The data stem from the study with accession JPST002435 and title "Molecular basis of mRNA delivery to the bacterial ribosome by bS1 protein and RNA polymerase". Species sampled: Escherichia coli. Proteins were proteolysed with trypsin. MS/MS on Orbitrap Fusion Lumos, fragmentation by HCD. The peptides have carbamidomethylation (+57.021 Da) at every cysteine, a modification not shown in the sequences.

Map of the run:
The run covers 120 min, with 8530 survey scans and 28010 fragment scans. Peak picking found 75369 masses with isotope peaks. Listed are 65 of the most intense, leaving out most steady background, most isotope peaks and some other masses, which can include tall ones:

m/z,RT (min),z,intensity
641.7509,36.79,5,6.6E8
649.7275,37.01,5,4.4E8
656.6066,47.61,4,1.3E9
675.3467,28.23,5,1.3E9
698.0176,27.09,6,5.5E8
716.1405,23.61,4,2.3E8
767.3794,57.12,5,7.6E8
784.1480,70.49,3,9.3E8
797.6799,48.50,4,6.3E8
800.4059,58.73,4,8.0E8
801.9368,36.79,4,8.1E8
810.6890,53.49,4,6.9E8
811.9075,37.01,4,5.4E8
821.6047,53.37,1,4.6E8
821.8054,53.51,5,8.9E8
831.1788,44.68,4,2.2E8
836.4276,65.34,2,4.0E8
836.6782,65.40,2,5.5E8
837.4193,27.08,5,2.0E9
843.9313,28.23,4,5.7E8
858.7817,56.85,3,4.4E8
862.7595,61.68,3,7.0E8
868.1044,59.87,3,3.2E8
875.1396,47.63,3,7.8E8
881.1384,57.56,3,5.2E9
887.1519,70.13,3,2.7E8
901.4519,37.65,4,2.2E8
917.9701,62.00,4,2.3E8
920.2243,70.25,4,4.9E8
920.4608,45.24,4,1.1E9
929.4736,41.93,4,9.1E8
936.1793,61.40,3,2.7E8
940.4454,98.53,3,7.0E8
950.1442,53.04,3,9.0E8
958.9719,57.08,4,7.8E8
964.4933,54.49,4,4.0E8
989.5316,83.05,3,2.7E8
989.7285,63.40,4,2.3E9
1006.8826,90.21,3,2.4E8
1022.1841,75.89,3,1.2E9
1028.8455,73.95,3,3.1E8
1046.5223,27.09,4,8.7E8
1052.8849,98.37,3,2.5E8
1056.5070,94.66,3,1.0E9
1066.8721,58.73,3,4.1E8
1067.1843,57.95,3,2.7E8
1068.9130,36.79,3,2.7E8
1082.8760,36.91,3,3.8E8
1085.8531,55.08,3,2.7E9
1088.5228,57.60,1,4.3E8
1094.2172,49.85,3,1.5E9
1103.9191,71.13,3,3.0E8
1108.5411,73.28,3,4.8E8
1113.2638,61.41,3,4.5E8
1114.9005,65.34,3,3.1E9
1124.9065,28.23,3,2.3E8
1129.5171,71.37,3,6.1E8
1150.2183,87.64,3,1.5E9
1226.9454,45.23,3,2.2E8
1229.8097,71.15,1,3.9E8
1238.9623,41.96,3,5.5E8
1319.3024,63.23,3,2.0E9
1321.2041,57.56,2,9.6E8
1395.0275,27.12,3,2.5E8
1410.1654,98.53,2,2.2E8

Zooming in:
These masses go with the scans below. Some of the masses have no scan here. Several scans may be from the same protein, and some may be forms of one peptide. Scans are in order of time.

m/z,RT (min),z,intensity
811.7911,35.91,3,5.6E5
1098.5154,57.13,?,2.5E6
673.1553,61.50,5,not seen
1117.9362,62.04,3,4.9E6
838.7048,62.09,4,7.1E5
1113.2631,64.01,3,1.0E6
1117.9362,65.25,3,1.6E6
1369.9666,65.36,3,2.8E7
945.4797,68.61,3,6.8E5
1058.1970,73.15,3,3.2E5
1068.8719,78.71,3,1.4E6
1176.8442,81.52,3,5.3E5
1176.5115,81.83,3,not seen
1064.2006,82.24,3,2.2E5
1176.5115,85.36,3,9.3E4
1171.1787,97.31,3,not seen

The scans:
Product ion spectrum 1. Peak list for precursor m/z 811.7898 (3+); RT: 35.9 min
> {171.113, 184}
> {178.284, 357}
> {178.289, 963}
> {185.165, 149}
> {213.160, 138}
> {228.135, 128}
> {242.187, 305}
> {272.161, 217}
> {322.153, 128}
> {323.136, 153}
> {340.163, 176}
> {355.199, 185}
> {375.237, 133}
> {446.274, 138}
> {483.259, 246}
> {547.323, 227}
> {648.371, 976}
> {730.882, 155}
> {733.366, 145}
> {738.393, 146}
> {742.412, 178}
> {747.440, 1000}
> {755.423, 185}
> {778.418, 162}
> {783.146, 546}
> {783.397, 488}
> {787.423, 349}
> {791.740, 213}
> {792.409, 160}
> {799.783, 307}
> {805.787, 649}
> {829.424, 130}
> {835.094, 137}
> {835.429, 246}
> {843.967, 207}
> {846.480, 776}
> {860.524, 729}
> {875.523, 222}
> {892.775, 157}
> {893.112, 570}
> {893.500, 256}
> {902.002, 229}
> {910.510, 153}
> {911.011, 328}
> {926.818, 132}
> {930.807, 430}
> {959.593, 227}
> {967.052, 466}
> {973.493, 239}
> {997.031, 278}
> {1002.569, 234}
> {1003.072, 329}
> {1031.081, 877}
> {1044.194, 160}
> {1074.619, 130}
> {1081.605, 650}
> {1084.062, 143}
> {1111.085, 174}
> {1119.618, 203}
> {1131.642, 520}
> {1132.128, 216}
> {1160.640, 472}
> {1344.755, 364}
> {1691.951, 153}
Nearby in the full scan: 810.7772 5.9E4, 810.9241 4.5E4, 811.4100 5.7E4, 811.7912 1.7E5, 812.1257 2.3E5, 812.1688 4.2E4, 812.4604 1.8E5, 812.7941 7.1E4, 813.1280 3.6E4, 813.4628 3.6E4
Best candidate: IGTTGAIQPHINVGDVLVTTASVR[Methyl] [85%]; alternatively something unlisted [15%]
What each peak is:
> {171.113, 184} b2
> {178.284, 357} ?
> {178.289, 963} ?
> {185.165, 149} int(VL-CO)
> {213.160, 138} int(VL)
> {228.135, 128} int(IN)
> {242.187, 305} ?
> {272.161, 217} b3
> {322.153, 128} ?
> {323.136, 153} ?
> {340.163, 176} ?
> {355.199, 185} b4-H2O
> {375.237, 133} y3
> {446.274, 138} y4
> {483.259, 246} b6-H2O
> {547.323, 227} y5
> {648.371, 976} y6
> {730.882, 155} ?
> {733.366, 145} ?
> {738.393, 146} ?
> {742.412, 178} b8
> {747.440, 1000} y7
> {755.423, 185} ?
> {778.418, 162} b16-H2O 2+
> {783.146, 546} ?
> {783.397, 488} ?
> {787.423, 349} b16 2+
> {791.740, 213} ?
> {792.409, 160} ?
> {799.783, 307} ?
> {805.787, 649} p-H2O 3+
> {829.424, 130} ?
> {835.094, 137} ?
> {835.429, 246} ?
> {843.967, 207} b17 2+
> {846.480, 776} y16 2+
> {860.524, 729} y8
> {875.523, 222} ?
> {892.775, 157} ?
> {893.112, 570} ?
> {893.500, 256} b18 2+
> {902.002, 229} y17-NH3 2+
> {910.510, 153} y17 2+
> {911.011, 328} y17 2+ isotope
> {926.818, 132} ?
> {930.807, 430} ?
> {959.593, 227} y9
> {967.052, 466} y18 2+
> {973.493, 239} ?
> {997.031, 278} ?
> {1002.569, 234} y19 2+
> {1003.072, 329} y19 2+ isotope
> {1031.081, 877} y20 2+
> {1044.194, 160} ?
> {1074.619, 130} y10
> {1081.605, 650} y21 2+
> {1084.062, 143} ?
> {1111.085, 174} ?
> {1119.618, 203} ?
> {1131.642, 520} y11
> {1132.128, 216} y22 2+
> {1160.640, 472} y23 2+
> {1344.755, 364} y13
> {1691.951, 153} y16

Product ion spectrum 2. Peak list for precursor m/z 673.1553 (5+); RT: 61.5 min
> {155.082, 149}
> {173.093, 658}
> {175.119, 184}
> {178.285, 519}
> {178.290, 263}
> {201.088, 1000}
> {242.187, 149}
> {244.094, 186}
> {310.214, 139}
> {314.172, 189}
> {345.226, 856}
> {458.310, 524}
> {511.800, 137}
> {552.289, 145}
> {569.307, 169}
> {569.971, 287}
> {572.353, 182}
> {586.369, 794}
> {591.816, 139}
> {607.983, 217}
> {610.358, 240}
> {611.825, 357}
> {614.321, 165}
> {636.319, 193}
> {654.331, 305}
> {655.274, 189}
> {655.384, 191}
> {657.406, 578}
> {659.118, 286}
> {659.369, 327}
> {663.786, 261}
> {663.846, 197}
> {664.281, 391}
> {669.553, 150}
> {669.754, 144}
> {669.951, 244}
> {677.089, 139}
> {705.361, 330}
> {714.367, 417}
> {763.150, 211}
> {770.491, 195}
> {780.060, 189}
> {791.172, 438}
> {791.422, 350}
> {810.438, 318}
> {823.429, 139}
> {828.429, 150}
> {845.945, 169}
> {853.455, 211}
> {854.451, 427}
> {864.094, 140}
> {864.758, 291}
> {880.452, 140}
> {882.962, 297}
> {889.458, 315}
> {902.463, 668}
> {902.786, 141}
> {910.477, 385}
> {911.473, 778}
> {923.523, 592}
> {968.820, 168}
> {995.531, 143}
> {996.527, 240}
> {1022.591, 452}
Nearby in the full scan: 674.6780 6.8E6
Best candidate: AELDGKPVIVCSTGIGGPSTSIAVEELAQLGIR and an aluminium ion in place of three protons (+23.958 Da), position not fixed by the fragments [90%]
What each peak is:
> {155.082, 149} int(GP)
> {173.093, 658} a2
> {175.119, 184} y1
> {178.285, 519} ?
> {178.290, 263} ?
> {201.088, 1000} b2
> {242.187, 149} ?
> {244.094, 186} ?
> {310.214, 139} int(PVI)
> {314.172, 189} b3
> {345.226, 856} y3
> {458.310, 524} y4
> {511.800, 137} b10 2+
> {552.289, 145} ?
> {569.307, 169} ?
> {569.971, 287} ?
> {572.353, 182} ?
> {586.369, 794} y5
> {591.816, 139} b11 2+
> {607.983, 217} ?
> {610.358, 240} ?
> {611.825, 357} y11 2+
> {614.321, 165} b6
> {636.319, 193} ?
> {654.331, 305} ?
> {655.274, 189} ?
> {655.384, 191} ?
> {657.406, 578} y6
> {659.118, 286} ?
> {659.369, 327} ?
> {663.786, 261} ?
> {663.846, 197} ?
> {664.281, 391} ?
> {669.553, 150} p-H2O 5+
> {669.754, 144} p-NH3 5+
> {669.951, 244} p-NH3 5+ isotope
> {677.089, 139} ?
> {705.361, 330} b14-H2O 2+
> {714.367, 417} b14 2+
> {763.150, 211} ?
> {770.491, 195} y7
> {780.060, 189} ?
> {791.172, 438} ?
> {791.422, 350} ?
> {810.438, 318} b8
> {823.429, 139} ?
> {828.429, 150} ?
> {845.945, 169} ?
> {853.455, 211} ?
> {854.451, 427} y16 2+
> {864.094, 140} ?
> {864.758, 291} ?
> {880.452, 140} ?
> {882.962, 297} y17 2+
> {889.458, 315} ?
> {902.463, 668} y18-H2O 2+
> {902.786, 141} ?
> {910.477, 385} ?
> {911.473, 778} y18 2+
> {923.523, 592} b9
> {968.820, 168} ?
> {995.531, 143} ?
> {996.527, 240} y20 2+
> {1022.591, 452} b10

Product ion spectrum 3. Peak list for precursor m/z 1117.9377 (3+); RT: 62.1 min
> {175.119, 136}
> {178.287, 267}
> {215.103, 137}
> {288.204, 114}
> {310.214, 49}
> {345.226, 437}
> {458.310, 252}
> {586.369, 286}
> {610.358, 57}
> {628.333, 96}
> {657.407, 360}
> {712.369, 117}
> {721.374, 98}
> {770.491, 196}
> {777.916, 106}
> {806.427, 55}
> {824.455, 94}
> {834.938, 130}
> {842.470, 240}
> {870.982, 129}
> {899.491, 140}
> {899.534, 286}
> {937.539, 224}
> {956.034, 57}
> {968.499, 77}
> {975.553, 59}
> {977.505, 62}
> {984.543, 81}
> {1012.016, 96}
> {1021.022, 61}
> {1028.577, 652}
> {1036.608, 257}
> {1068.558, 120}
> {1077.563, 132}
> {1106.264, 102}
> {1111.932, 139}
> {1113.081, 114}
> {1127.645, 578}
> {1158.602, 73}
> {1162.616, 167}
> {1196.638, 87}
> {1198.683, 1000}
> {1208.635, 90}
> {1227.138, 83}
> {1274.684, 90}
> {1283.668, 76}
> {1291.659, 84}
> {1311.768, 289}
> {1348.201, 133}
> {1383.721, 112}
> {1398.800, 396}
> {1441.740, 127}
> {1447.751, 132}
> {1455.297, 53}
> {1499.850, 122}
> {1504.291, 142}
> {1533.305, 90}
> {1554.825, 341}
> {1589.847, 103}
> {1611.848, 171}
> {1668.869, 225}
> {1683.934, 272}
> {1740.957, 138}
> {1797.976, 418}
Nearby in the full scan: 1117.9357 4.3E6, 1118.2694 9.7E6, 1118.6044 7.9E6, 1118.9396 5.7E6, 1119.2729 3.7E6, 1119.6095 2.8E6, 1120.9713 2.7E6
Compared with scan 2, this peptide measures about 9.95 Da lighter. The peaks in common include scan 2's y1, y3, y4, y5, y6 and y7.
Best candidate: AE[Methyl]LDGKPVIVCSTGIGGPSTSIAVEELAQLGIR [85%]; alternatively something unlisted [15%]
What each peak is:
> {175.119, 136} y1
> {178.287, 267} ?
> {215.103, 137} b2
> {288.204, 114} y2
> {310.214, 49} int(PVI)
> {345.226, 437} y3
> {458.310, 252} y4
> {586.369, 286} y5
> {610.358, 57} ?
> {628.333, 96} b6
> {657.407, 360} y6
> {712.369, 117} b14-H2O 2+
> {721.374, 98} b14 2+
> {770.491, 196} y7
> {777.916, 106} b15 2+
> {806.427, 55} b16 2+
> {824.455, 94} b8
> {834.938, 130} b17 2+
> {842.470, 240} y16 2+
> {870.982, 129} y17 2+
> {899.491, 140} y18 2+
> {899.534, 286} y8
> {937.539, 224} b9
> {956.034, 57} y19 2+
> {968.499, 77} b20-H2O 2+
> {975.553, 59} ?
> {977.505, 62} b20 2+
> {984.543, 81} y20 2+
> {1012.016, 96} b21-H2O 2+
> {1021.022, 61} b21 2+
> {1028.577, 652} y9
> {1036.608, 257} b10
> {1068.558, 120} b22-H2O 2+
> {1077.563, 132} b22 2+
> {1106.264, 102} ?
> {1111.932, 139} p-H2O 3+
> {1113.081, 114} b23 2+
> {1127.645, 578} y10
> {1158.602, 73} y23 2+
> {1162.616, 167} b24 2+
> {1196.638, 87} b11
> {1198.683, 1000} y11
> {1208.635, 90} ?
> {1227.138, 83} b25 2+
> {1274.684, 90} ?
> {1283.668, 76} b12
> {1291.659, 84} b26 2+
> {1311.768, 289} y12
> {1348.201, 133} b27 2+
> {1383.721, 112} b28 2+
> {1398.800, 396} y13
> {1441.740, 127} b14
> {1447.751, 132} b29 2+
> {1455.297, 53} y29 2+
> {1499.850, 122} y14
> {1504.291, 142} b30 2+
> {1533.305, 90} ?
> {1554.825, 341} b15
> {1589.847, 103} ?
> {1611.848, 171} b16
> {1668.869, 225} b17
> {1683.934, 272} y16
> {1740.957, 138} y17
> {1797.976, 418} y18

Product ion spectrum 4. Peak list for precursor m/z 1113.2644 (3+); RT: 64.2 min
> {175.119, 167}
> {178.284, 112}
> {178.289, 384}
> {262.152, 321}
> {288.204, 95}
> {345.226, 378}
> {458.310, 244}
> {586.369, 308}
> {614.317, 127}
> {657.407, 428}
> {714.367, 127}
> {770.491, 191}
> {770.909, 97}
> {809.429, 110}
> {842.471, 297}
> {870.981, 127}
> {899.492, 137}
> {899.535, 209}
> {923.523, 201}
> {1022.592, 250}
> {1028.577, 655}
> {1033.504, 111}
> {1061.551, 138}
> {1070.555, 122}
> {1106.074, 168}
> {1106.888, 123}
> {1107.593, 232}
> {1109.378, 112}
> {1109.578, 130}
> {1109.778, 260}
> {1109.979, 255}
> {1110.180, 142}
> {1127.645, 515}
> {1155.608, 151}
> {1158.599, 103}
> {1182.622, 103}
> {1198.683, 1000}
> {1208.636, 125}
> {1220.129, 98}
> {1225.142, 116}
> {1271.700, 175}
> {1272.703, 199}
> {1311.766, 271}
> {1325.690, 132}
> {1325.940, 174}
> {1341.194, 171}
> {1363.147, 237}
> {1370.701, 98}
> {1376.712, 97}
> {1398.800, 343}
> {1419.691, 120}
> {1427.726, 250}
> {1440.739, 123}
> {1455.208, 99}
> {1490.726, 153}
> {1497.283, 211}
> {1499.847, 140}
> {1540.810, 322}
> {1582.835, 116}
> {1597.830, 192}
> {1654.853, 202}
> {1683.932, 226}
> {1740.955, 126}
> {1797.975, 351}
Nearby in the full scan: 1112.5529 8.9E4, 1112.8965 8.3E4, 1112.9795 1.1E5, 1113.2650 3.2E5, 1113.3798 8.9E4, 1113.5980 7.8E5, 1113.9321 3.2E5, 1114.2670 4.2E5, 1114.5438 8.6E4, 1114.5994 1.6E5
Relative to scan 3, the neutral mass is about 14.02 Da lighter. Shared peaks include scan 3's y14, y16, y16 2+, y17, y17 2+, y18, y18 2+ and y23 2+. Shifted by that mass: that scan's b6 to 614.32, b9 to 923.52, b10 to 1022.59, b11 to 1182.62, b14 to 1427.73.
Best candidate: AELDGKPVIVCSTGIGGPSTSIAVEELAQLGIR [99%]
What each peak is:
> {175.119, 167} y1
> {178.284, 112} ?
> {178.289, 384} ?
> {262.152, 321} ?
> {288.204, 95} y2
> {345.226, 378} y3
> {458.310, 244} y4
> {586.369, 308} y5
> {614.317, 127} b6
> {657.407, 428} y6
> {714.367, 127} b14 2+
> {770.491, 191} y7
> {770.909, 97} b15 2+
> {809.429, 110} ?
> {842.471, 297} y16 2+
> {870.981, 127} y17 2+
> {899.492, 137} y18 2+
> {899.535, 209} y8
> {923.523, 201} b9
> {1022.592, 250} b10
> {1028.577, 655} y9
> {1033.504, 111} ?
> {1061.551, 138} b22-H2O 2+
> {1070.555, 122} b22 2+
> {1106.074, 168} b23 2+
> {1106.888, 123} ?
> {1107.593, 232} p-NH3 3+
> {1109.378, 112} ?
> {1109.578, 130} ?
> {1109.778, 260} ?
> {1109.979, 255} ?
> {1110.180, 142} ?
> {1127.645, 515} y10
> {1155.608, 151} b24 2+
> {1158.599, 103} y23 2+
> {1182.622, 103} b11
> {1198.683, 1000} y11
> {1208.636, 125} ?
> {1220.129, 98} b25 2+
> {1225.142, 116} ?
> {1271.700, 175} ?
> {1272.703, 199} ?
> {1311.766, 271} y12
> {1325.690, 132} ?
> {1325.940, 174} ?
> {1341.194, 171} b27 2+
> {1363.147, 237} ?
> {1370.701, 98} b13
> {1376.712, 97} b28 2+
> {1398.800, 343} y13
> {1419.691, 120} ?
> {1427.726, 250} b14
> {1440.739, 123} b29 2+
> {1455.208, 99} ?
> {1490.726, 153} ?
> {1497.283, 211} b30 2+
> {1499.847, 140} y14
> {1540.810, 322} b15
> {1582.835, 116} ?
> {1597.830, 192} b16
> {1654.853, 202} b17
> {1683.932, 226} y16
> {1740.955, 126} y17
> {1797.975, 351} y18

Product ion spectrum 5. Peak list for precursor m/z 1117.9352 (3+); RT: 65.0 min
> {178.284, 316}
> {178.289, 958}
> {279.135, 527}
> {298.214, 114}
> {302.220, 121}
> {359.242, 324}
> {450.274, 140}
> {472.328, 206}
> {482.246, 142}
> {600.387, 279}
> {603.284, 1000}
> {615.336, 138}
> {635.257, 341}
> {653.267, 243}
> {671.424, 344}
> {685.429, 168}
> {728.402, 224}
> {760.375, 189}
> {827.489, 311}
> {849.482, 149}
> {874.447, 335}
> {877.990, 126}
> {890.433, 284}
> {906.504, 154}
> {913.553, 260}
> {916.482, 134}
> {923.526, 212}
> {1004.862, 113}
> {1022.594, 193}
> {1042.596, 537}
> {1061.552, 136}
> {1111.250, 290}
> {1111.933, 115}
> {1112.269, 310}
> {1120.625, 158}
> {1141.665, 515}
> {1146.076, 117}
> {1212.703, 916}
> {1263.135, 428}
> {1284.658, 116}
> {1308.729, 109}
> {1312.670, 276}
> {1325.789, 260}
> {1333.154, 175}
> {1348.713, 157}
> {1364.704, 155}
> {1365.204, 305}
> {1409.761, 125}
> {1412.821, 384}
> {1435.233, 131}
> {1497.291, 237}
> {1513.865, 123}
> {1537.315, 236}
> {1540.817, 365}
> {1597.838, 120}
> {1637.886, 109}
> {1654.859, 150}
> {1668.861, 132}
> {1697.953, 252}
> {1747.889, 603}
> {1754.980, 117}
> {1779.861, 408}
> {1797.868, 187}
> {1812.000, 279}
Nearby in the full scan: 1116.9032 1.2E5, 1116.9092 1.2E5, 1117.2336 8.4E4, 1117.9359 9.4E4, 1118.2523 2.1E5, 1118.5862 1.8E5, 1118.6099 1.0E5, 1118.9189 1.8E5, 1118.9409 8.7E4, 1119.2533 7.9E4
Compared with scan 4, the neutral mass is about 14.01 Da heavier. Recurring here: scan 4's b9, b10, b15, b16, b17 and b30 2+. Shifted by that mass: that scan's y2 to 302.22, y3 to 359.24, y4 to 472.33, y5 to 600.39, y6 to 671.42.
Best candidate: AELDGKPVIVCSTGIGGPSTSIAVEELAQLGIR[Methyl] [85%]; alternatively something unlisted [15%]
What each peak is:
> {178.284, 316} ?
> {178.289, 958} ?
> {279.135, 527} ?
> {298.214, 114} ?
> {302.220, 121} y2
> {359.242, 324} y3
> {450.274, 140} ?
> {472.328, 206} y4
> {482.246, 142} ?
> {600.387, 279} y5
> {603.284, 1000} ?
> {615.336, 138} ?
> {635.257, 341} ?
> {653.267, 243} ?
> {671.424, 344} y6
> {685.429, 168} ?
> {728.402, 224} ?
> {760.375, 189} ?
> {827.489, 311} ?
> {849.482, 149} y16 2+
> {874.447, 335} ?
> {877.990, 126} y17 2+
> {890.433, 284} ?
> {906.504, 154} y18 2+
> {913.553, 260} y8
> {916.482, 134} ?
> {923.526, 212} b9
> {1004.862, 113} ?
> {1022.594, 193} b10
> {1042.596, 537} y9
> {1061.552, 136} b22-H2O 2+
> {1111.250, 290} ?
> {1111.933, 115} p-H2O 3+
> {1112.269, 310} p-NH3 3+
> {1120.625, 158} ?
> {1141.665, 515} y10
> {1146.076, 117} ?
> {1212.703, 916} y11
> {1263.135, 428} ?
> {1284.658, 116} b26 2+
> {1308.729, 109} ?
> {1312.670, 276} ?
> {1325.789, 260} y12
> {1333.154, 175} ?
> {1348.713, 157} ?
> {1364.704, 155} ?
> {1365.204, 305} ?
> {1409.761, 125} ?
> {1412.821, 384} y13
> {1435.233, 131} ?
> {1497.291, 237} b30 2+
> {1513.865, 123} y14
> {1537.315, 236} ?
> {1540.817, 365} b15
> {1597.838, 120} b16
> {1637.886, 109} ?
> {1654.859, 150} b17
> {1668.861, 132} ?
> {1697.953, 252} y16
> {1747.889, 603} ?
> {1754.980, 117} y17
> {1779.861, 408} ?
> {1797.868, 187} ?
> {1812.000, 279} y18

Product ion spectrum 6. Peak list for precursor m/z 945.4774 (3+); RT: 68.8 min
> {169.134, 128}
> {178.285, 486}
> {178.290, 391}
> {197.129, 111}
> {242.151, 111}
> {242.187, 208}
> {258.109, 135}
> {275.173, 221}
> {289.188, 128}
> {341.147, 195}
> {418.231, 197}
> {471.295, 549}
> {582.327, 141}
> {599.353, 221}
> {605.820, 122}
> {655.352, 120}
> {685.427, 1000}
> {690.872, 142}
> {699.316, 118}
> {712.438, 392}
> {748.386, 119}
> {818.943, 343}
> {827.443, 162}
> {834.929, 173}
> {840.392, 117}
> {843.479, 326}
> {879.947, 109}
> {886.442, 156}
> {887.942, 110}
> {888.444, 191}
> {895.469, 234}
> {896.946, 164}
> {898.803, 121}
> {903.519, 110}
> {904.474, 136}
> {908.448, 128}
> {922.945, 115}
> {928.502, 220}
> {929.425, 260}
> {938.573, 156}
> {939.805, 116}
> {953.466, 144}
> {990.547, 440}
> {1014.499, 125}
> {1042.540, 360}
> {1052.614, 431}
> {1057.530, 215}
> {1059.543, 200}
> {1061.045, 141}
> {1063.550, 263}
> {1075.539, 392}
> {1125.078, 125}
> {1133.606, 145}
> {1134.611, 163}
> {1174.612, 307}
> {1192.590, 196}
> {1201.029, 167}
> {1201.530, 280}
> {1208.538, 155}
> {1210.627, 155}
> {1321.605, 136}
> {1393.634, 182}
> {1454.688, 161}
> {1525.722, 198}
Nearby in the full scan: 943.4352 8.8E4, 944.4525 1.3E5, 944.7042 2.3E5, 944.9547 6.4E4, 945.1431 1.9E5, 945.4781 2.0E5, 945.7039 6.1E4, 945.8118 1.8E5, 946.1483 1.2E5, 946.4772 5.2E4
Best candidate: SLHFAPLEFPAVADFECTTALVEAAK [90%]
What each peak is:
> {169.134, 128} ?
> {178.285, 486} ?
> {178.290, 391} ?
> {197.129, 111} ?
> {242.151, 111} int(AVA)
> {242.187, 208} ?
> {258.109, 135} ?
> {275.173, 221} ?
> {289.188, 128} y3
> {341.147, 195} ?
> {418.231, 197} y4
> {471.295, 549} ?
> {582.327, 141} ?
> {599.353, 221} ?
> {605.820, 122} b11 2+
> {655.352, 120} b12 2+
> {685.427, 1000} ?
> {690.872, 142} b13 2+
> {699.316, 118} ?
> {712.438, 392} ?
> {748.386, 119} b14 2+
> {818.943, 343} ?
> {827.443, 162} ?
> {834.929, 173} ?
> {840.392, 117} ?
> {843.479, 326} ?
> {879.947, 109} ?
> {886.442, 156} b16 2+
> {887.942, 110} y17-H2O 2+
> {888.444, 191} y17-H2O 2+ isotope
> {895.469, 234} b8
> {896.946, 164} y17 2+
> {898.803, 121} ?
> {903.519, 110} y9
> {904.474, 136} ?
> {908.448, 128} ?
> {922.945, 115} ?
> {928.502, 220} ?
> {929.425, 260} ?
> {938.573, 156} ?
> {939.805, 116} p-NH3 3+
> {953.466, 144} ?
> {990.547, 440} ?
> {1014.499, 125} ?
> {1042.540, 360} b9
> {1052.614, 431} ?
> {1057.530, 215} ?
> {1059.543, 200} ?
> {1061.045, 141} ?
> {1063.550, 263} y10
> {1075.539, 392} ?
> {1125.078, 125} ?
> {1133.606, 145} ?
> {1134.611, 163} ?
> {1174.612, 307} ?
> {1192.590, 196} y11
> {1201.029, 167} ?
> {1201.530, 280} ?
> {1208.538, 155} ?
> {1210.627, 155} b11
> {1321.605, 136} ?
> {1393.634, 182} ?
> {1454.688, 161} y13
> {1525.722, 198} y14

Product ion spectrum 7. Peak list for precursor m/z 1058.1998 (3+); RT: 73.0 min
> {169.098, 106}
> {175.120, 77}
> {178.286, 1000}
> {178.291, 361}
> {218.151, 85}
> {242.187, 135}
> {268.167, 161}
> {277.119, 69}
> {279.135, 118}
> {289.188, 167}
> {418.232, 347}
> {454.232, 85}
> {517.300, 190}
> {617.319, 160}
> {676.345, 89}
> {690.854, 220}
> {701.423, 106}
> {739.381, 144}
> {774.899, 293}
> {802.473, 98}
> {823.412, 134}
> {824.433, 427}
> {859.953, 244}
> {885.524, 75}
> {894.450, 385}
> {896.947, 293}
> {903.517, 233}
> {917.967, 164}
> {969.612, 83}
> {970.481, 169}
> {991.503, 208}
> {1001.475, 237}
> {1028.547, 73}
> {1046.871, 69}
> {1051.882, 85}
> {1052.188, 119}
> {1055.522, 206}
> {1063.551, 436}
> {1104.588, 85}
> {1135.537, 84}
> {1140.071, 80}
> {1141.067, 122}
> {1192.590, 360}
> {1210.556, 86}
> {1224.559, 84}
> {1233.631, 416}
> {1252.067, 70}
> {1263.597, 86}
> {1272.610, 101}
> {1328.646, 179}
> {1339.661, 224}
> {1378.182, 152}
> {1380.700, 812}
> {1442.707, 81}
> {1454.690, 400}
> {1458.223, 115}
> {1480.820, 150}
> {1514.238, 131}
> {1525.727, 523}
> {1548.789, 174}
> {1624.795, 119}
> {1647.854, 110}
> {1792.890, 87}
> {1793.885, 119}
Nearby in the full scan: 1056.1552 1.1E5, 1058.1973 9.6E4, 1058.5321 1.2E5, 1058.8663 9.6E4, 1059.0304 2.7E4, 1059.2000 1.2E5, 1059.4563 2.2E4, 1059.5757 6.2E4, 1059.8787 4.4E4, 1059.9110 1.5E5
Best candidate: LD[Dehydrated]GASLHFAPLEFPAVADFECTTALVEAAK [50%]; alternatively LDGAS[Dehydrated]LHFAPLEFPAVADFECTTALVEAAK [35%]; alternatively something unlisted [15%]
The site of the modification is ambiguous.
What each peak is under the best match:
> {169.098, 106} int(AP)
> {175.120, 77} ?
> {178.286, 1000} ?
> {178.291, 361} ?
> {218.151, 85} y2
> {242.187, 135} ?
> {268.167, 161} int(PAV)
> {277.119, 69} int(EF)
> {279.135, 118} ?
> {289.188, 167} y3
> {418.232, 347} y4
> {454.232, 85} int(PAVAD)
> {517.300, 190} y5
> {617.319, 160} b12 2+
> {676.345, 89} b7
> {690.854, 220} b13 2+
> {701.423, 106} y7
> {739.381, 144} b14 2+
> {774.899, 293} b15 2+
> {802.473, 98} y8
> {823.412, 134} b8
> {824.433, 427} b16 2+
> {859.953, 244} b17 2+
> {885.524, 75} ?
> {894.450, 385} b9
> {896.947, 293} y17 2+
> {903.517, 233} y9
> {917.967, 164} ?
> {969.612, 83} ?
> {970.481, 169} y18 2+
> {991.503, 208} b10
> {1001.475, 237} ?
> {1028.547, 73} ?
> {1046.871, 69} ?
> {1051.882, 85} ?
> {1052.188, 119} p-H2O 3+
> {1055.522, 206} b20 2+
> {1063.551, 436} y10
> {1104.588, 85} b11
> {1135.537, 84} b21 2+
> {1140.071, 80} y21 2+
> {1141.067, 122} ?
> {1192.590, 360} y11
> {1210.556, 86} ?
> {1224.559, 84} ?
> {1233.631, 416} b12
> {1252.067, 70} ?
> {1263.597, 86} ?
> {1272.610, 101} ?
> {1328.646, 179} b25 2+
> {1339.661, 224} y12
> {1378.182, 152} b26 2+
> {1380.700, 812} b13
> {1442.707, 81} b27 2+
> {1454.690, 400} y13
> {1458.223, 115} ?
> {1480.820, 150} ?
> {1514.238, 131} ?
> {1525.727, 523} y14
> {1548.789, 174} b15
> {1624.795, 119} y15
> {1647.854, 110} b16
> {1792.890, 87} y17
> {1793.885, 119} y17 isotope

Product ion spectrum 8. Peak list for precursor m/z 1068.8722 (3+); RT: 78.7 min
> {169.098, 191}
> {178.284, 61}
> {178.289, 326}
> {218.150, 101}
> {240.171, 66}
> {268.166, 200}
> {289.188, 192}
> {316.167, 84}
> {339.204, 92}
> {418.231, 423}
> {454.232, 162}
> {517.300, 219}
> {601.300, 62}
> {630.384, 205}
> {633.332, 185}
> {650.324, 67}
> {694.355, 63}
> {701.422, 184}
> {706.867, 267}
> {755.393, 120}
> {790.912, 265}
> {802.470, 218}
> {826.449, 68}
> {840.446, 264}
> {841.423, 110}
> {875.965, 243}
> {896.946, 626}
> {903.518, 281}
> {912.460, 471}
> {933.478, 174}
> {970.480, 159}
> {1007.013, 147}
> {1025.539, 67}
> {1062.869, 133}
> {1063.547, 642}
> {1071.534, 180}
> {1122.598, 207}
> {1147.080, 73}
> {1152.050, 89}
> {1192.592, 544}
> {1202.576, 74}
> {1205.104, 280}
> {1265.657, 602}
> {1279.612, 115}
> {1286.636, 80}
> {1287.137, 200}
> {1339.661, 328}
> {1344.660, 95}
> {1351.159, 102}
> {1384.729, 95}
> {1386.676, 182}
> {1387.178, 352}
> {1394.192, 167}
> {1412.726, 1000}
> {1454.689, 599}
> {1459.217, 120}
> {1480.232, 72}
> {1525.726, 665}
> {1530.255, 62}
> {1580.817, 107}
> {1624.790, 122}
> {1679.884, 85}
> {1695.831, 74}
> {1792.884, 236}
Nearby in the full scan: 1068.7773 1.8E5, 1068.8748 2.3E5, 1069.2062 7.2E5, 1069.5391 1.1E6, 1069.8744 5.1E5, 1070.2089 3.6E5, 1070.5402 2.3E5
Compared with scan 6, this peptide measures about 370.18 Da heavier. Recurring here: that scan's y3, y4, y9, y10, y11, y13, y14 and y17 2+. Moved by the same mass, divided by the ion's charge: that scan's b8 to 1265.66 (b12 here), b9 to 1412.73 (b13 here), b11 to 1580.82 (b15 here), b11 2+ to 790.91 (b15 2+ here), b12 2+ to 840.45 (b16 2+ here).
Best candidate: LDGASLHFAPLE[Methyl]FPAVADFECTTALVEAAK [90%]
What each peak is:
> {169.098, 191} int(AP)
> {178.284, 61} ?
> {178.289, 326} ?
> {218.150, 101} y2
> {240.171, 66} ?
> {268.166, 200} int(PAV)
> {289.188, 192} y3
> {316.167, 84} int(FAP)
> {339.204, 92} int(PAVA)
> {418.231, 423} y4
> {454.232, 162} int(PAVAD)
> {517.300, 219} y5
> {601.300, 62} int(PAVADF)
> {630.384, 205} y6
> {633.332, 185} b12 2+
> {650.324, 67} ?
> {694.355, 63} b7
> {701.422, 184} y7
> {706.867, 267} b13 2+
> {755.393, 120} b14 2+
> {790.912, 265} b15 2+
> {802.470, 218} y8
> {826.449, 68} ?
> {840.446, 264} b16 2+
> {841.423, 110} b8
> {875.965, 243} b17 2+
> {896.946, 626} y17 2+
> {903.518, 281} y9
> {912.460, 471} b9
> {933.478, 174} b18 2+
> {970.480, 159} y18 2+
> {1007.013, 147} b19 2+
> {1025.539, 67} ?
> {1062.869, 133} p-H2O 3+
> {1063.547, 642} y10
> {1071.534, 180} b20 2+
> {1122.598, 207} b11
> {1147.080, 73} y21 2+
> {1152.050, 89} ?
> {1192.592, 544} y11
> {1202.576, 74} ?
> {1205.104, 280} ?
> {1265.657, 602} b12
> {1279.612, 115} ?
> {1286.636, 80} ?
> {1287.137, 200} ?
> {1339.661, 328} y12
> {1344.660, 95} b25 2+
> {1351.159, 102} ?
> {1384.729, 95} a13
> {1386.676, 182} ?
> {1387.178, 352} ?
> {1394.192, 167} b26 2+
> {1412.726, 1000} b13
> {1454.689, 599} y13
> {1459.217, 120} ?
> {1480.232, 72} y28-NH3 2+
> {1525.726, 665} y14
> {1530.255, 62} ?
> {1580.817, 107} b15
> {1624.790, 122} y15
> {1679.884, 85} b16
> {1695.831, 74} y16
> {1792.884, 236} y17

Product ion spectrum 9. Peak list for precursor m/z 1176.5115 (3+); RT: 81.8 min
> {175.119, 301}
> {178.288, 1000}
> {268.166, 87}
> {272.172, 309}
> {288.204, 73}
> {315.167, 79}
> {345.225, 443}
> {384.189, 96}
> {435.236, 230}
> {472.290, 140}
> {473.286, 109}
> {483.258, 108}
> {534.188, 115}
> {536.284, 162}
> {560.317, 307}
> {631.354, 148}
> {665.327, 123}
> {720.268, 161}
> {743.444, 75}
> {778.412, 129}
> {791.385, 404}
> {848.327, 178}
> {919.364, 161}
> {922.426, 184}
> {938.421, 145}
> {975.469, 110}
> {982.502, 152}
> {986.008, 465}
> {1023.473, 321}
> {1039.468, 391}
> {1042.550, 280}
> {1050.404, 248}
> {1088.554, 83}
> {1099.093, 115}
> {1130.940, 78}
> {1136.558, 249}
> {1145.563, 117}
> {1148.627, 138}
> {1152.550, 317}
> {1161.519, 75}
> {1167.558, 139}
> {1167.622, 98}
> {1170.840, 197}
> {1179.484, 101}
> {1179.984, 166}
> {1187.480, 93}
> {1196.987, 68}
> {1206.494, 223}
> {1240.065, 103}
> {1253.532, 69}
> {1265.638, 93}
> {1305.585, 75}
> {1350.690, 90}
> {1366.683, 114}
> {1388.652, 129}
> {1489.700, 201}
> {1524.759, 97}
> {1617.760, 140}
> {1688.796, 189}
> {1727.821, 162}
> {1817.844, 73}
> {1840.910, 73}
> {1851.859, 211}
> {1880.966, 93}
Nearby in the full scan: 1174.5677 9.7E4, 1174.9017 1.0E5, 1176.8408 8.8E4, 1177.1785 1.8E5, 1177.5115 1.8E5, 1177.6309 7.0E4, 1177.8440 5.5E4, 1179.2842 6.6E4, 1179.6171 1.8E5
Best candidate: GSMEEWQAMGVMNYEMESATLLTM[Oxidation]CASQGLR [99%]
What each peak is:
> {175.119, 301} y1
> {178.288, 1000} ?
> {268.166, 87} ?
> {272.172, 309} ?
> {288.204, 73} y2
> {315.167, 79} ?
> {345.225, 443} y3
> {384.189, 96} ?
> {435.236, 230} ?
> {472.290, 140} ?
> {473.286, 109} y4
> {483.258, 108} ?
> {534.188, 115} b5
> {536.284, 162} ?
> {560.317, 307} y5
> {631.354, 148} y6
> {665.327, 123} ?
> {720.268, 161} b6
> {743.444, 75} ?
> {778.412, 129} ?
> {791.385, 404} y7
> {848.327, 178} b7
> {919.364, 161} b8
> {922.426, 184} ?
> {938.421, 145} y8
> {975.469, 110} y9-CH4SO
> {982.502, 152} ?
> {986.008, 465} ?
> {1023.473, 321} ?
> {1039.468, 391} y9
> {1042.550, 280} ?
> {1050.404, 248} b9
> {1088.554, 83} y10-CH4SO
> {1099.093, 115} ?
> {1130.940, 78} ?
> {1136.558, 249} ?
> {1145.563, 117} ?
> {1148.627, 138} ?
> {1152.550, 317} y10
> {1161.519, 75} y20 2+
> {1167.558, 139} ?
> {1167.622, 98} ?
> {1170.840, 197} p-NH3 3+
> {1179.484, 101} ?
> {1179.984, 166} ?
> {1187.480, 93} ?
> {1196.987, 68} ?
> {1206.494, 223} b11
> {1240.065, 103} ?
> {1253.532, 69} ?
> {1265.638, 93} y11
> {1305.585, 75} ?
> {1350.690, 90} ?
> {1366.683, 114} y12
> {1388.652, 129} ?
> {1489.700, 201} ?
> {1524.759, 97} y14
> {1617.760, 140} ?
> {1688.796, 189} ?
> {1727.821, 162} ?
> {1817.844, 73} ?
> {1840.910, 73} ?
> {1851.859, 211} ?
> {1880.966, 93} ?

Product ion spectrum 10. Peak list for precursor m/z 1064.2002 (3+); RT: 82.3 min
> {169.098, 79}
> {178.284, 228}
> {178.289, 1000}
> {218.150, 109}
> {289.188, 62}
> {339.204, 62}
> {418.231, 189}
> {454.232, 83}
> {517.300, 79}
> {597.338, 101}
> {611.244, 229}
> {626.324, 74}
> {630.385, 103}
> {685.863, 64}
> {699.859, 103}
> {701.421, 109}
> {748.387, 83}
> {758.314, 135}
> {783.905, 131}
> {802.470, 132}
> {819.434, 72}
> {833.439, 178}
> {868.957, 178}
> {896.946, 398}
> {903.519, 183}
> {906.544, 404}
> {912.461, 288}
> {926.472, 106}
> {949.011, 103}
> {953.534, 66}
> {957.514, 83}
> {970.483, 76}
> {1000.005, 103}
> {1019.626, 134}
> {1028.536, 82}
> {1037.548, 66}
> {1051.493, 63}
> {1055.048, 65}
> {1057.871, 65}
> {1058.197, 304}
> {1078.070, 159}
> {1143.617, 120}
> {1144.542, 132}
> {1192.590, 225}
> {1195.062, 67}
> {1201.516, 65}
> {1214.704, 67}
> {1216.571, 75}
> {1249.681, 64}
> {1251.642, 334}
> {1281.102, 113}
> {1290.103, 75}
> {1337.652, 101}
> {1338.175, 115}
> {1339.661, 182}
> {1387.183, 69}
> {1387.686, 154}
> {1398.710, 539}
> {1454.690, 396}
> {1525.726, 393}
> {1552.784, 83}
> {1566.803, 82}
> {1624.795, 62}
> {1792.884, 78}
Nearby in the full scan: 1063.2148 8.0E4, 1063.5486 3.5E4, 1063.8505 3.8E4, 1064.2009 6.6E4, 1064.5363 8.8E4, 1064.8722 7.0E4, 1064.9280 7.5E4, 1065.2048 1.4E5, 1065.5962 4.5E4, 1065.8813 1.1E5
Compared with scan 8, this peptide measures about 14.02 Da lighter. The peaks in common include that scan's y11, y12, y13, y14, y15, y17, y17 2+ and y18 2+. Shifted by that mass, divided by the ion's charge: scan 8's b12 to 1251.64, b12 2+ to 626.32, b13 to 1398.71, b13 2+ to 699.86, b14 2+ to 748.39.
Best candidate: LDGASLHFAPLEFPAVADFECTTALVEAAK [99%]
What each peak is:
> {169.098, 79} int(AP)
> {178.284, 228} ?
> {178.289, 1000} ?
> {218.150, 109} y2
> {289.188, 62} y3
> {339.204, 62} int(PAVA)
> {418.231, 189} y4
> {454.232, 83} int(PAVAD)
> {517.300, 79} y5
> {597.338, 101} ?
> {611.244, 229} ?
> {626.324, 74} b12 2+
> {630.385, 103} y6
> {685.863, 64} ?
> {699.859, 103} b13 2+
> {701.421, 109} y7
> {748.387, 83} b14 2+
> {758.314, 135} ?
> {783.905, 131} b15 2+
> {802.470, 132} y8
> {819.434, 72} ?
> {833.439, 178} b16 2+
> {868.957, 178} b17 2+
> {896.946, 398} y17 2+
> {903.519, 183} y9
> {906.544, 404} ?
> {912.461, 288} b9
> {926.472, 106} b18 2+
> {949.011, 103} ?
> {953.534, 66} ?
> {957.514, 83} ?
> {970.483, 76} y18 2+
> {1000.005, 103} b19 2+
> {1019.626, 134} ?
> {1028.536, 82} ?
> {1037.548, 66} ?
> {1051.493, 63} ?
> {1055.048, 65} ?
> {1057.871, 65} ?
> {1058.197, 304} p-H2O 3+
> {1078.070, 159} ?
> {1143.617, 120} ?
> {1144.542, 132} b21 2+
> {1192.590, 225} y11
> {1195.062, 67} b22 2+
> {1201.516, 65} ?
> {1214.704, 67} ?
> {1216.571, 75} ?
> {1249.681, 64} ?
> {1251.642, 334} b12
> {1281.102, 113} b24 2+
> {1290.103, 75} ?
> {1337.652, 101} b25 2+
> {1338.175, 115} ?
> {1339.661, 182} y12
> {1387.183, 69} b26 2+
> {1387.686, 154} b26 2+ isotope
> {1398.710, 539} b13
> {1454.690, 396} y13
> {1525.726, 393} y14
> {1552.784, 83} ?
> {1566.803, 82} b15
> {1624.795, 62} y15
> {1792.884, 78} y17

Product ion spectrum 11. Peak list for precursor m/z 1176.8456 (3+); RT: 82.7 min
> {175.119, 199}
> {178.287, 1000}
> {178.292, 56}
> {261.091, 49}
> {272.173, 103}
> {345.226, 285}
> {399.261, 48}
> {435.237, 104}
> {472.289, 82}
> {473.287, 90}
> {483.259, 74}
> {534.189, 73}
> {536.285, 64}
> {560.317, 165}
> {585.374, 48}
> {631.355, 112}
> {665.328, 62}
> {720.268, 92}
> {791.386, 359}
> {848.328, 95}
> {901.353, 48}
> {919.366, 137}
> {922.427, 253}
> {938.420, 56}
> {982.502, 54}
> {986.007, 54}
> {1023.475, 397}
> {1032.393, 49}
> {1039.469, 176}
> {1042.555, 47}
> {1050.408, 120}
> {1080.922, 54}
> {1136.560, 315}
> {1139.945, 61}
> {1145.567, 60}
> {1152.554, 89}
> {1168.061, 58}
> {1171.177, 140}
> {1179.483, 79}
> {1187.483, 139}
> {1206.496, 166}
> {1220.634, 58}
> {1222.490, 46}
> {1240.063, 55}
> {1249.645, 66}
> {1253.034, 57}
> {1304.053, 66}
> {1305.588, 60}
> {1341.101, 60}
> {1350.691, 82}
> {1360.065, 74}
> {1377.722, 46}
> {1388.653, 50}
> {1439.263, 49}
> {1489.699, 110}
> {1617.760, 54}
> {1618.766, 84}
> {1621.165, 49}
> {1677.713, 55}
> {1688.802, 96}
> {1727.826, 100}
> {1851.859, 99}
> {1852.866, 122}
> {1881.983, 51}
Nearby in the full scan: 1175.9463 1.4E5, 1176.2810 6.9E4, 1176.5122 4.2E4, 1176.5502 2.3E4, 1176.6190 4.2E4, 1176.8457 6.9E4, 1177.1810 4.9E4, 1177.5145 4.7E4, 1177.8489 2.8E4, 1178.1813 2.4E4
Best candidate: GSMEEWQAMGVM[Oxidation]NYEMESATLLTMCASQGLR with an M+1 precursor [65%]; alternatively GSMEEWQAMGVMN[Deamidated]YEM[Oxidation]ESATLLTMCASQGLR [15%]; alternatively GSMEEWQAMGVM[Oxidation]N[Deamidated]YEMESATLLTMCASQGLR [10%]
What each peak is under the best match:
> {175.119, 199} y1
> {178.287, 1000} ?
> {178.292, 56} ?
> {261.091, 49} int(ME)
> {272.173, 103} ?
> {345.226, 285} y3
> {399.261, 48} int(ATLL)
> {435.237, 104} ?
> {472.289, 82} ?
> {473.287, 90} y4
> {483.259, 74} ?
> {534.189, 73} b5
> {536.285, 64} ?
> {560.317, 165} y5
> {585.374, 48} ?
> {631.355, 112} y6
> {665.328, 62} ?
> {720.268, 92} b6
> {791.386, 359} y7
> {848.328, 95} b7
> {901.353, 48} b8-H2O
> {919.366, 137} b8
> {922.427, 253} y8
> {938.420, 56} ?
> {982.502, 54} ?
> {986.007, 54} ?
> {1023.475, 397} y9
> {1032.393, 49} b9-H2O
> {1039.469, 176} ?
> {1042.555, 47} ?
> {1050.408, 120} b9
> {1080.922, 54} ?
> {1136.560, 315} y10
> {1139.945, 61} ?
> {1145.567, 60} ?
> {1152.554, 89} ?
> {1168.061, 58} ?
> {1171.177, 140} ?
> {1179.483, 79} ?
> {1187.483, 139} ?
> {1206.496, 166} b11
> {1220.634, 58} ?
> {1222.490, 46} ?
> {1240.063, 55} ?
> {1249.645, 66} y11
> {1253.034, 57} ?
> {1304.053, 66} ?
> {1305.588, 60} ?
> {1341.101, 60} ?
> {1350.691, 82} y12
> {1360.065, 74} ?
> {1377.722, 46} ?
> {1388.653, 50} ?
> {1439.263, 49} ?
> {1489.699, 110} ?
> {1617.760, 54} ?
> {1618.766, 84} ?
> {1621.165, 49} ?
> {1677.713, 55} ?
> {1688.802, 96} ?
> {1727.826, 100} ?
> {1851.859, 99} ?
> {1852.866, 122} ?
> {1881.983, 51} ?

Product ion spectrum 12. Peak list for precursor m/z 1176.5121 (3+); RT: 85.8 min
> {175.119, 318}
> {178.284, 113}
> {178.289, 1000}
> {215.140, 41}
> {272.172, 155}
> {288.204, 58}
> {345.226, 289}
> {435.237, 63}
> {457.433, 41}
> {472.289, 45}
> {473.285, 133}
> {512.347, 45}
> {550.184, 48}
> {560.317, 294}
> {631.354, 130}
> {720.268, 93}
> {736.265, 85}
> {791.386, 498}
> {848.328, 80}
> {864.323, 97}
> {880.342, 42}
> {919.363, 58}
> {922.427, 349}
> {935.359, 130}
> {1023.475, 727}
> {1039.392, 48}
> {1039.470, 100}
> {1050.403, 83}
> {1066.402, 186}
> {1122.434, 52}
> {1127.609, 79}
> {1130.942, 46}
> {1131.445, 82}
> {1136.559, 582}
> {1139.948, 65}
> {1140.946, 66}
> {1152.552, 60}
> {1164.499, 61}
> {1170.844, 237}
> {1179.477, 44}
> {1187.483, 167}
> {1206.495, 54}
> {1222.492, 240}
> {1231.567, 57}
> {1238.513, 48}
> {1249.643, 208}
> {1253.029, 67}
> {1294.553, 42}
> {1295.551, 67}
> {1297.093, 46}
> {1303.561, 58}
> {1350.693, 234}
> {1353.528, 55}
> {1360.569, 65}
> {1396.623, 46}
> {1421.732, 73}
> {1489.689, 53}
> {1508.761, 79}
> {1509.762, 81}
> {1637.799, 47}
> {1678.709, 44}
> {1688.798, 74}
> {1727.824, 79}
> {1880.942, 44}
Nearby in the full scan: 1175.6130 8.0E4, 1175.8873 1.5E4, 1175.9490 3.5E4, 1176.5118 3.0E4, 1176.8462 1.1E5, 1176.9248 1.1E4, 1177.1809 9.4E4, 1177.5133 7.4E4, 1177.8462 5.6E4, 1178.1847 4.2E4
The same precursor as scan 9, but 4 min later. A modification may sit on another residue here, which would move the fragments between the two sites. Recurring here: that scan's y1, y2, y3, y4, y5, y6 and y7.
Best candidate: GSM[Oxidation]EEWQAMGVMNYEMESATLLTMCASQGLR [99%]
What each peak is:
> {175.119, 318} y1
> {178.284, 113} ?
> {178.289, 1000} ?
> {215.140, 41} int(TL)
> {272.172, 155} ?
> {288.204, 58} y2
> {345.226, 289} y3
> {435.237, 63} ?
> {457.433, 41} ?
> {472.289, 45} ?
> {473.285, 133} y4
> {512.347, 45} ?
> {550.184, 48} b5
> {560.317, 294} y5
> {631.354, 130} y6
> {720.268, 93} ?
> {736.265, 85} b6
> {791.386, 498} y7
> {848.328, 80} ?
> {864.323, 97} b7
> {880.342, 42} ?
> {919.363, 58} ?
> {922.427, 349} y8
> {935.359, 130} b8
> {1023.475, 727} y9
> {1039.392, 48} ?
> {1039.470, 100} ?
> {1050.403, 83} ?
> {1066.402, 186} b9
> {1122.434, 52} ?
> {1127.609, 79} ?
> {1130.942, 46} ?
> {1131.445, 82} ?
> {1136.559, 582} y10
> {1139.948, 65} ?
> {1140.946, 66} ?
> {1152.552, 60} ?
> {1164.499, 61} ?
> {1170.844, 237} p-NH3 3+
> {1179.477, 44} ?
> {1187.483, 167} ?
> {1206.495, 54} ?
> {1222.492, 240} b11
> {1231.567, 57} y22 2+
> {1238.513, 48} ?
> {1249.643, 208} y11
> {1253.029, 67} ?
> {1294.553, 42} ?
> {1295.551, 67} ?
> {1297.093, 46} y23 2+
> {1303.561, 58} ?
> {1350.693, 234} y12
> {1353.528, 55} b12
> {1360.569, 65} ?
> {1396.623, 46} ?
> {1421.732, 73} y13
> {1489.689, 53} y26 2+
> {1508.761, 79} y14
> {1509.762, 81} y14 isotope
> {1637.799, 47} y15
> {1678.709, 44} ?
> {1688.798, 74} ?
> {1727.824, 79} ?
> {1880.942, 44} ?

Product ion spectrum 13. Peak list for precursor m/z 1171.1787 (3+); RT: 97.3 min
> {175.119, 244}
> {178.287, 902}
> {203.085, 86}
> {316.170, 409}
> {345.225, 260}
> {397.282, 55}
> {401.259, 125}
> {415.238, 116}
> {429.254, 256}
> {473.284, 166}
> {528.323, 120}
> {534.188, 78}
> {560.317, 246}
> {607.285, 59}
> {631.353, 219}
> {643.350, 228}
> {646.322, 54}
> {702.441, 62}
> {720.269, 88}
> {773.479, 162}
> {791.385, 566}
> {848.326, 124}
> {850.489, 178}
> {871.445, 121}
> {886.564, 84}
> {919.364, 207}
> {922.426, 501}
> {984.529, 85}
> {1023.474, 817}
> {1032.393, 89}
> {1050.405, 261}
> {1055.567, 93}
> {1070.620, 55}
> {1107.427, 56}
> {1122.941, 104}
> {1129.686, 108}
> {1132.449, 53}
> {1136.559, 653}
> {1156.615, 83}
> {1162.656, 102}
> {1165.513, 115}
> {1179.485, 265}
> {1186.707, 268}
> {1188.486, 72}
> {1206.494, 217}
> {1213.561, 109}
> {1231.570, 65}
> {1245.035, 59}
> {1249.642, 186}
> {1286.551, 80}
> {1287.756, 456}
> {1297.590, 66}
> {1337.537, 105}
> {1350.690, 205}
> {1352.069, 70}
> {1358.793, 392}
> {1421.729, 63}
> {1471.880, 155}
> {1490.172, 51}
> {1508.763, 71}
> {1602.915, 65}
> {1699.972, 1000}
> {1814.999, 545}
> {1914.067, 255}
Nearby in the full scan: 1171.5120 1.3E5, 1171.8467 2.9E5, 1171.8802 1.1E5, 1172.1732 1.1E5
Against scan 9, the neutral mass is about 16.00 Da lighter. Shared peaks include scan 9's b9, b11, y1, y3, y4, y5, y6 and y7. Moved by the same mass: scan 9's y8 to 922.43, y9 to 1023.47, y10 to 1136.56, y11 to 1249.64, y12 to 1350.69.
Best candidate: GSMEEWQAMGVMNYEMESATLLTMCASQGLR [99%]
What each peak is:
> {175.119, 244} y1
> {178.287, 902} ?
> {203.085, 86} int(AM)
> {316.170, 409} ?
> {345.225, 260} y3
> {397.282, 55} ?
> {401.259, 125} ?
> {415.238, 116} ?
> {429.254, 256} ?
> {473.284, 166} y4
> {528.323, 120} ?
> {534.188, 78} b5
> {560.317, 246} y5
> {607.285, 59} ?
> {631.353, 219} y6
> {643.350, 228} ?
> {646.322, 54} ?
> {702.441, 62} ?
> {720.269, 88} b6
> {773.479, 162} ?
> {791.385, 566} y7
> {848.326, 124} b7
> {850.489, 178} ?
> {871.445, 121} ?
> {886.564, 84} ?
> {919.364, 207} b8
> {922.426, 501} y8
> {984.529, 85} ?
> {1023.474, 817} y9
> {1032.393, 89} b9-H2O
> {1050.405, 261} b9
> {1055.567, 93} ?
> {1070.620, 55} ?
> {1107.427, 56} b10
> {1122.941, 104} ?
> {1129.686, 108} ?
> {1132.449, 53} ?
> {1136.559, 653} y10
> {1156.615, 83} ?
> {1162.656, 102} ?
> {1165.513, 115} p-NH3 3+
> {1179.485, 265} ?
> {1186.707, 268} ?
> {1188.486, 72} b11-H2O
> {1206.494, 217} b11
> {1213.561, 109} ?
> {1231.570, 65} y22 2+
> {1245.035, 59} ?
> {1249.642, 186} y11
> {1286.551, 80} ?
> {1287.756, 456} ?
> {1297.590, 66} ?
> {1337.537, 105} b12
> {1350.690, 205} y12
> {1352.069, 70} ?
> {1358.793, 392} ?
> {1421.729, 63} y13
> {1471.880, 155} ?
> {1490.172, 51} ?
> {1508.763, 71} y14
> {1602.915, 65} ?
> {1699.972, 1000} ?
> {1814.999, 545} ?
> {1914.067, 255} ?

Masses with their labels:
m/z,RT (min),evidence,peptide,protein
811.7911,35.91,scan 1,IGTTGAIQPHINVGDVLVTTASVR[Methyl],udp
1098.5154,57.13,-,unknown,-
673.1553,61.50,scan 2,"AELDGKPVIVCSTGIGGPSTSIAVEELAQLGIR plus an aluminium ion in place of three protons (+23.958 Da), site not determined",udp
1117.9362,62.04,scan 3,AE[Methyl]LDGKPVIVCSTGIGGPSTSIAVEELAQLGIR,udp
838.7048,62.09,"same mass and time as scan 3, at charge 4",AE[Methyl]LDGKPVIVCSTGIGGPSTSIAVEELAQLGIR,udp
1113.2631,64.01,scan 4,AELDGKPVIVCSTGIGGPSTSIAVEELAQLGIR,udp
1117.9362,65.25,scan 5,AELDGKPVIVCSTGIGGPSTSIAVEELAQLGIR[Methyl],udp
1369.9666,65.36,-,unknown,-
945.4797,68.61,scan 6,SLHFAPLEFPAVADFECTTALVEAAK,udp
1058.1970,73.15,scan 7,LD[Dehydrated]GASLHFAPLEFPAVADFECTTALVEAAK (site uncertain),udp
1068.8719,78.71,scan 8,LDGASLHFAPLE[Methyl]FPAVADFECTTALVEAAK,udp
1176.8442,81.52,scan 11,GSMEEWQAMGVM[Oxidation]NYEMESATLLTMCASQGLR with an M+1 precursor (modification uncertain),udp
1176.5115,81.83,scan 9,GSMEEWQAMGVMNYEMESATLLTM[Oxidation]CASQGLR,udp
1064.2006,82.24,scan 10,LDGASLHFAPLEFPAVADFECTTALVEAAK,udp
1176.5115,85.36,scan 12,GSM[Oxidation]EEWQAMGVMNYEMESATLLTMCASQGLR,udp
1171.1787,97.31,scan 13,GSMEEWQAMGVMNYEMESATLLTMCASQGLR,udp

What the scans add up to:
- Scans 1, 2, 3, 4, 5, 6, 7, 8, 9, 10, 11, 12 and 13: 5 peptides of Uridine phosphorylase (udp, P12758). These scans cover residues 55-87, 92-145 and 182-212 of its 253 residues.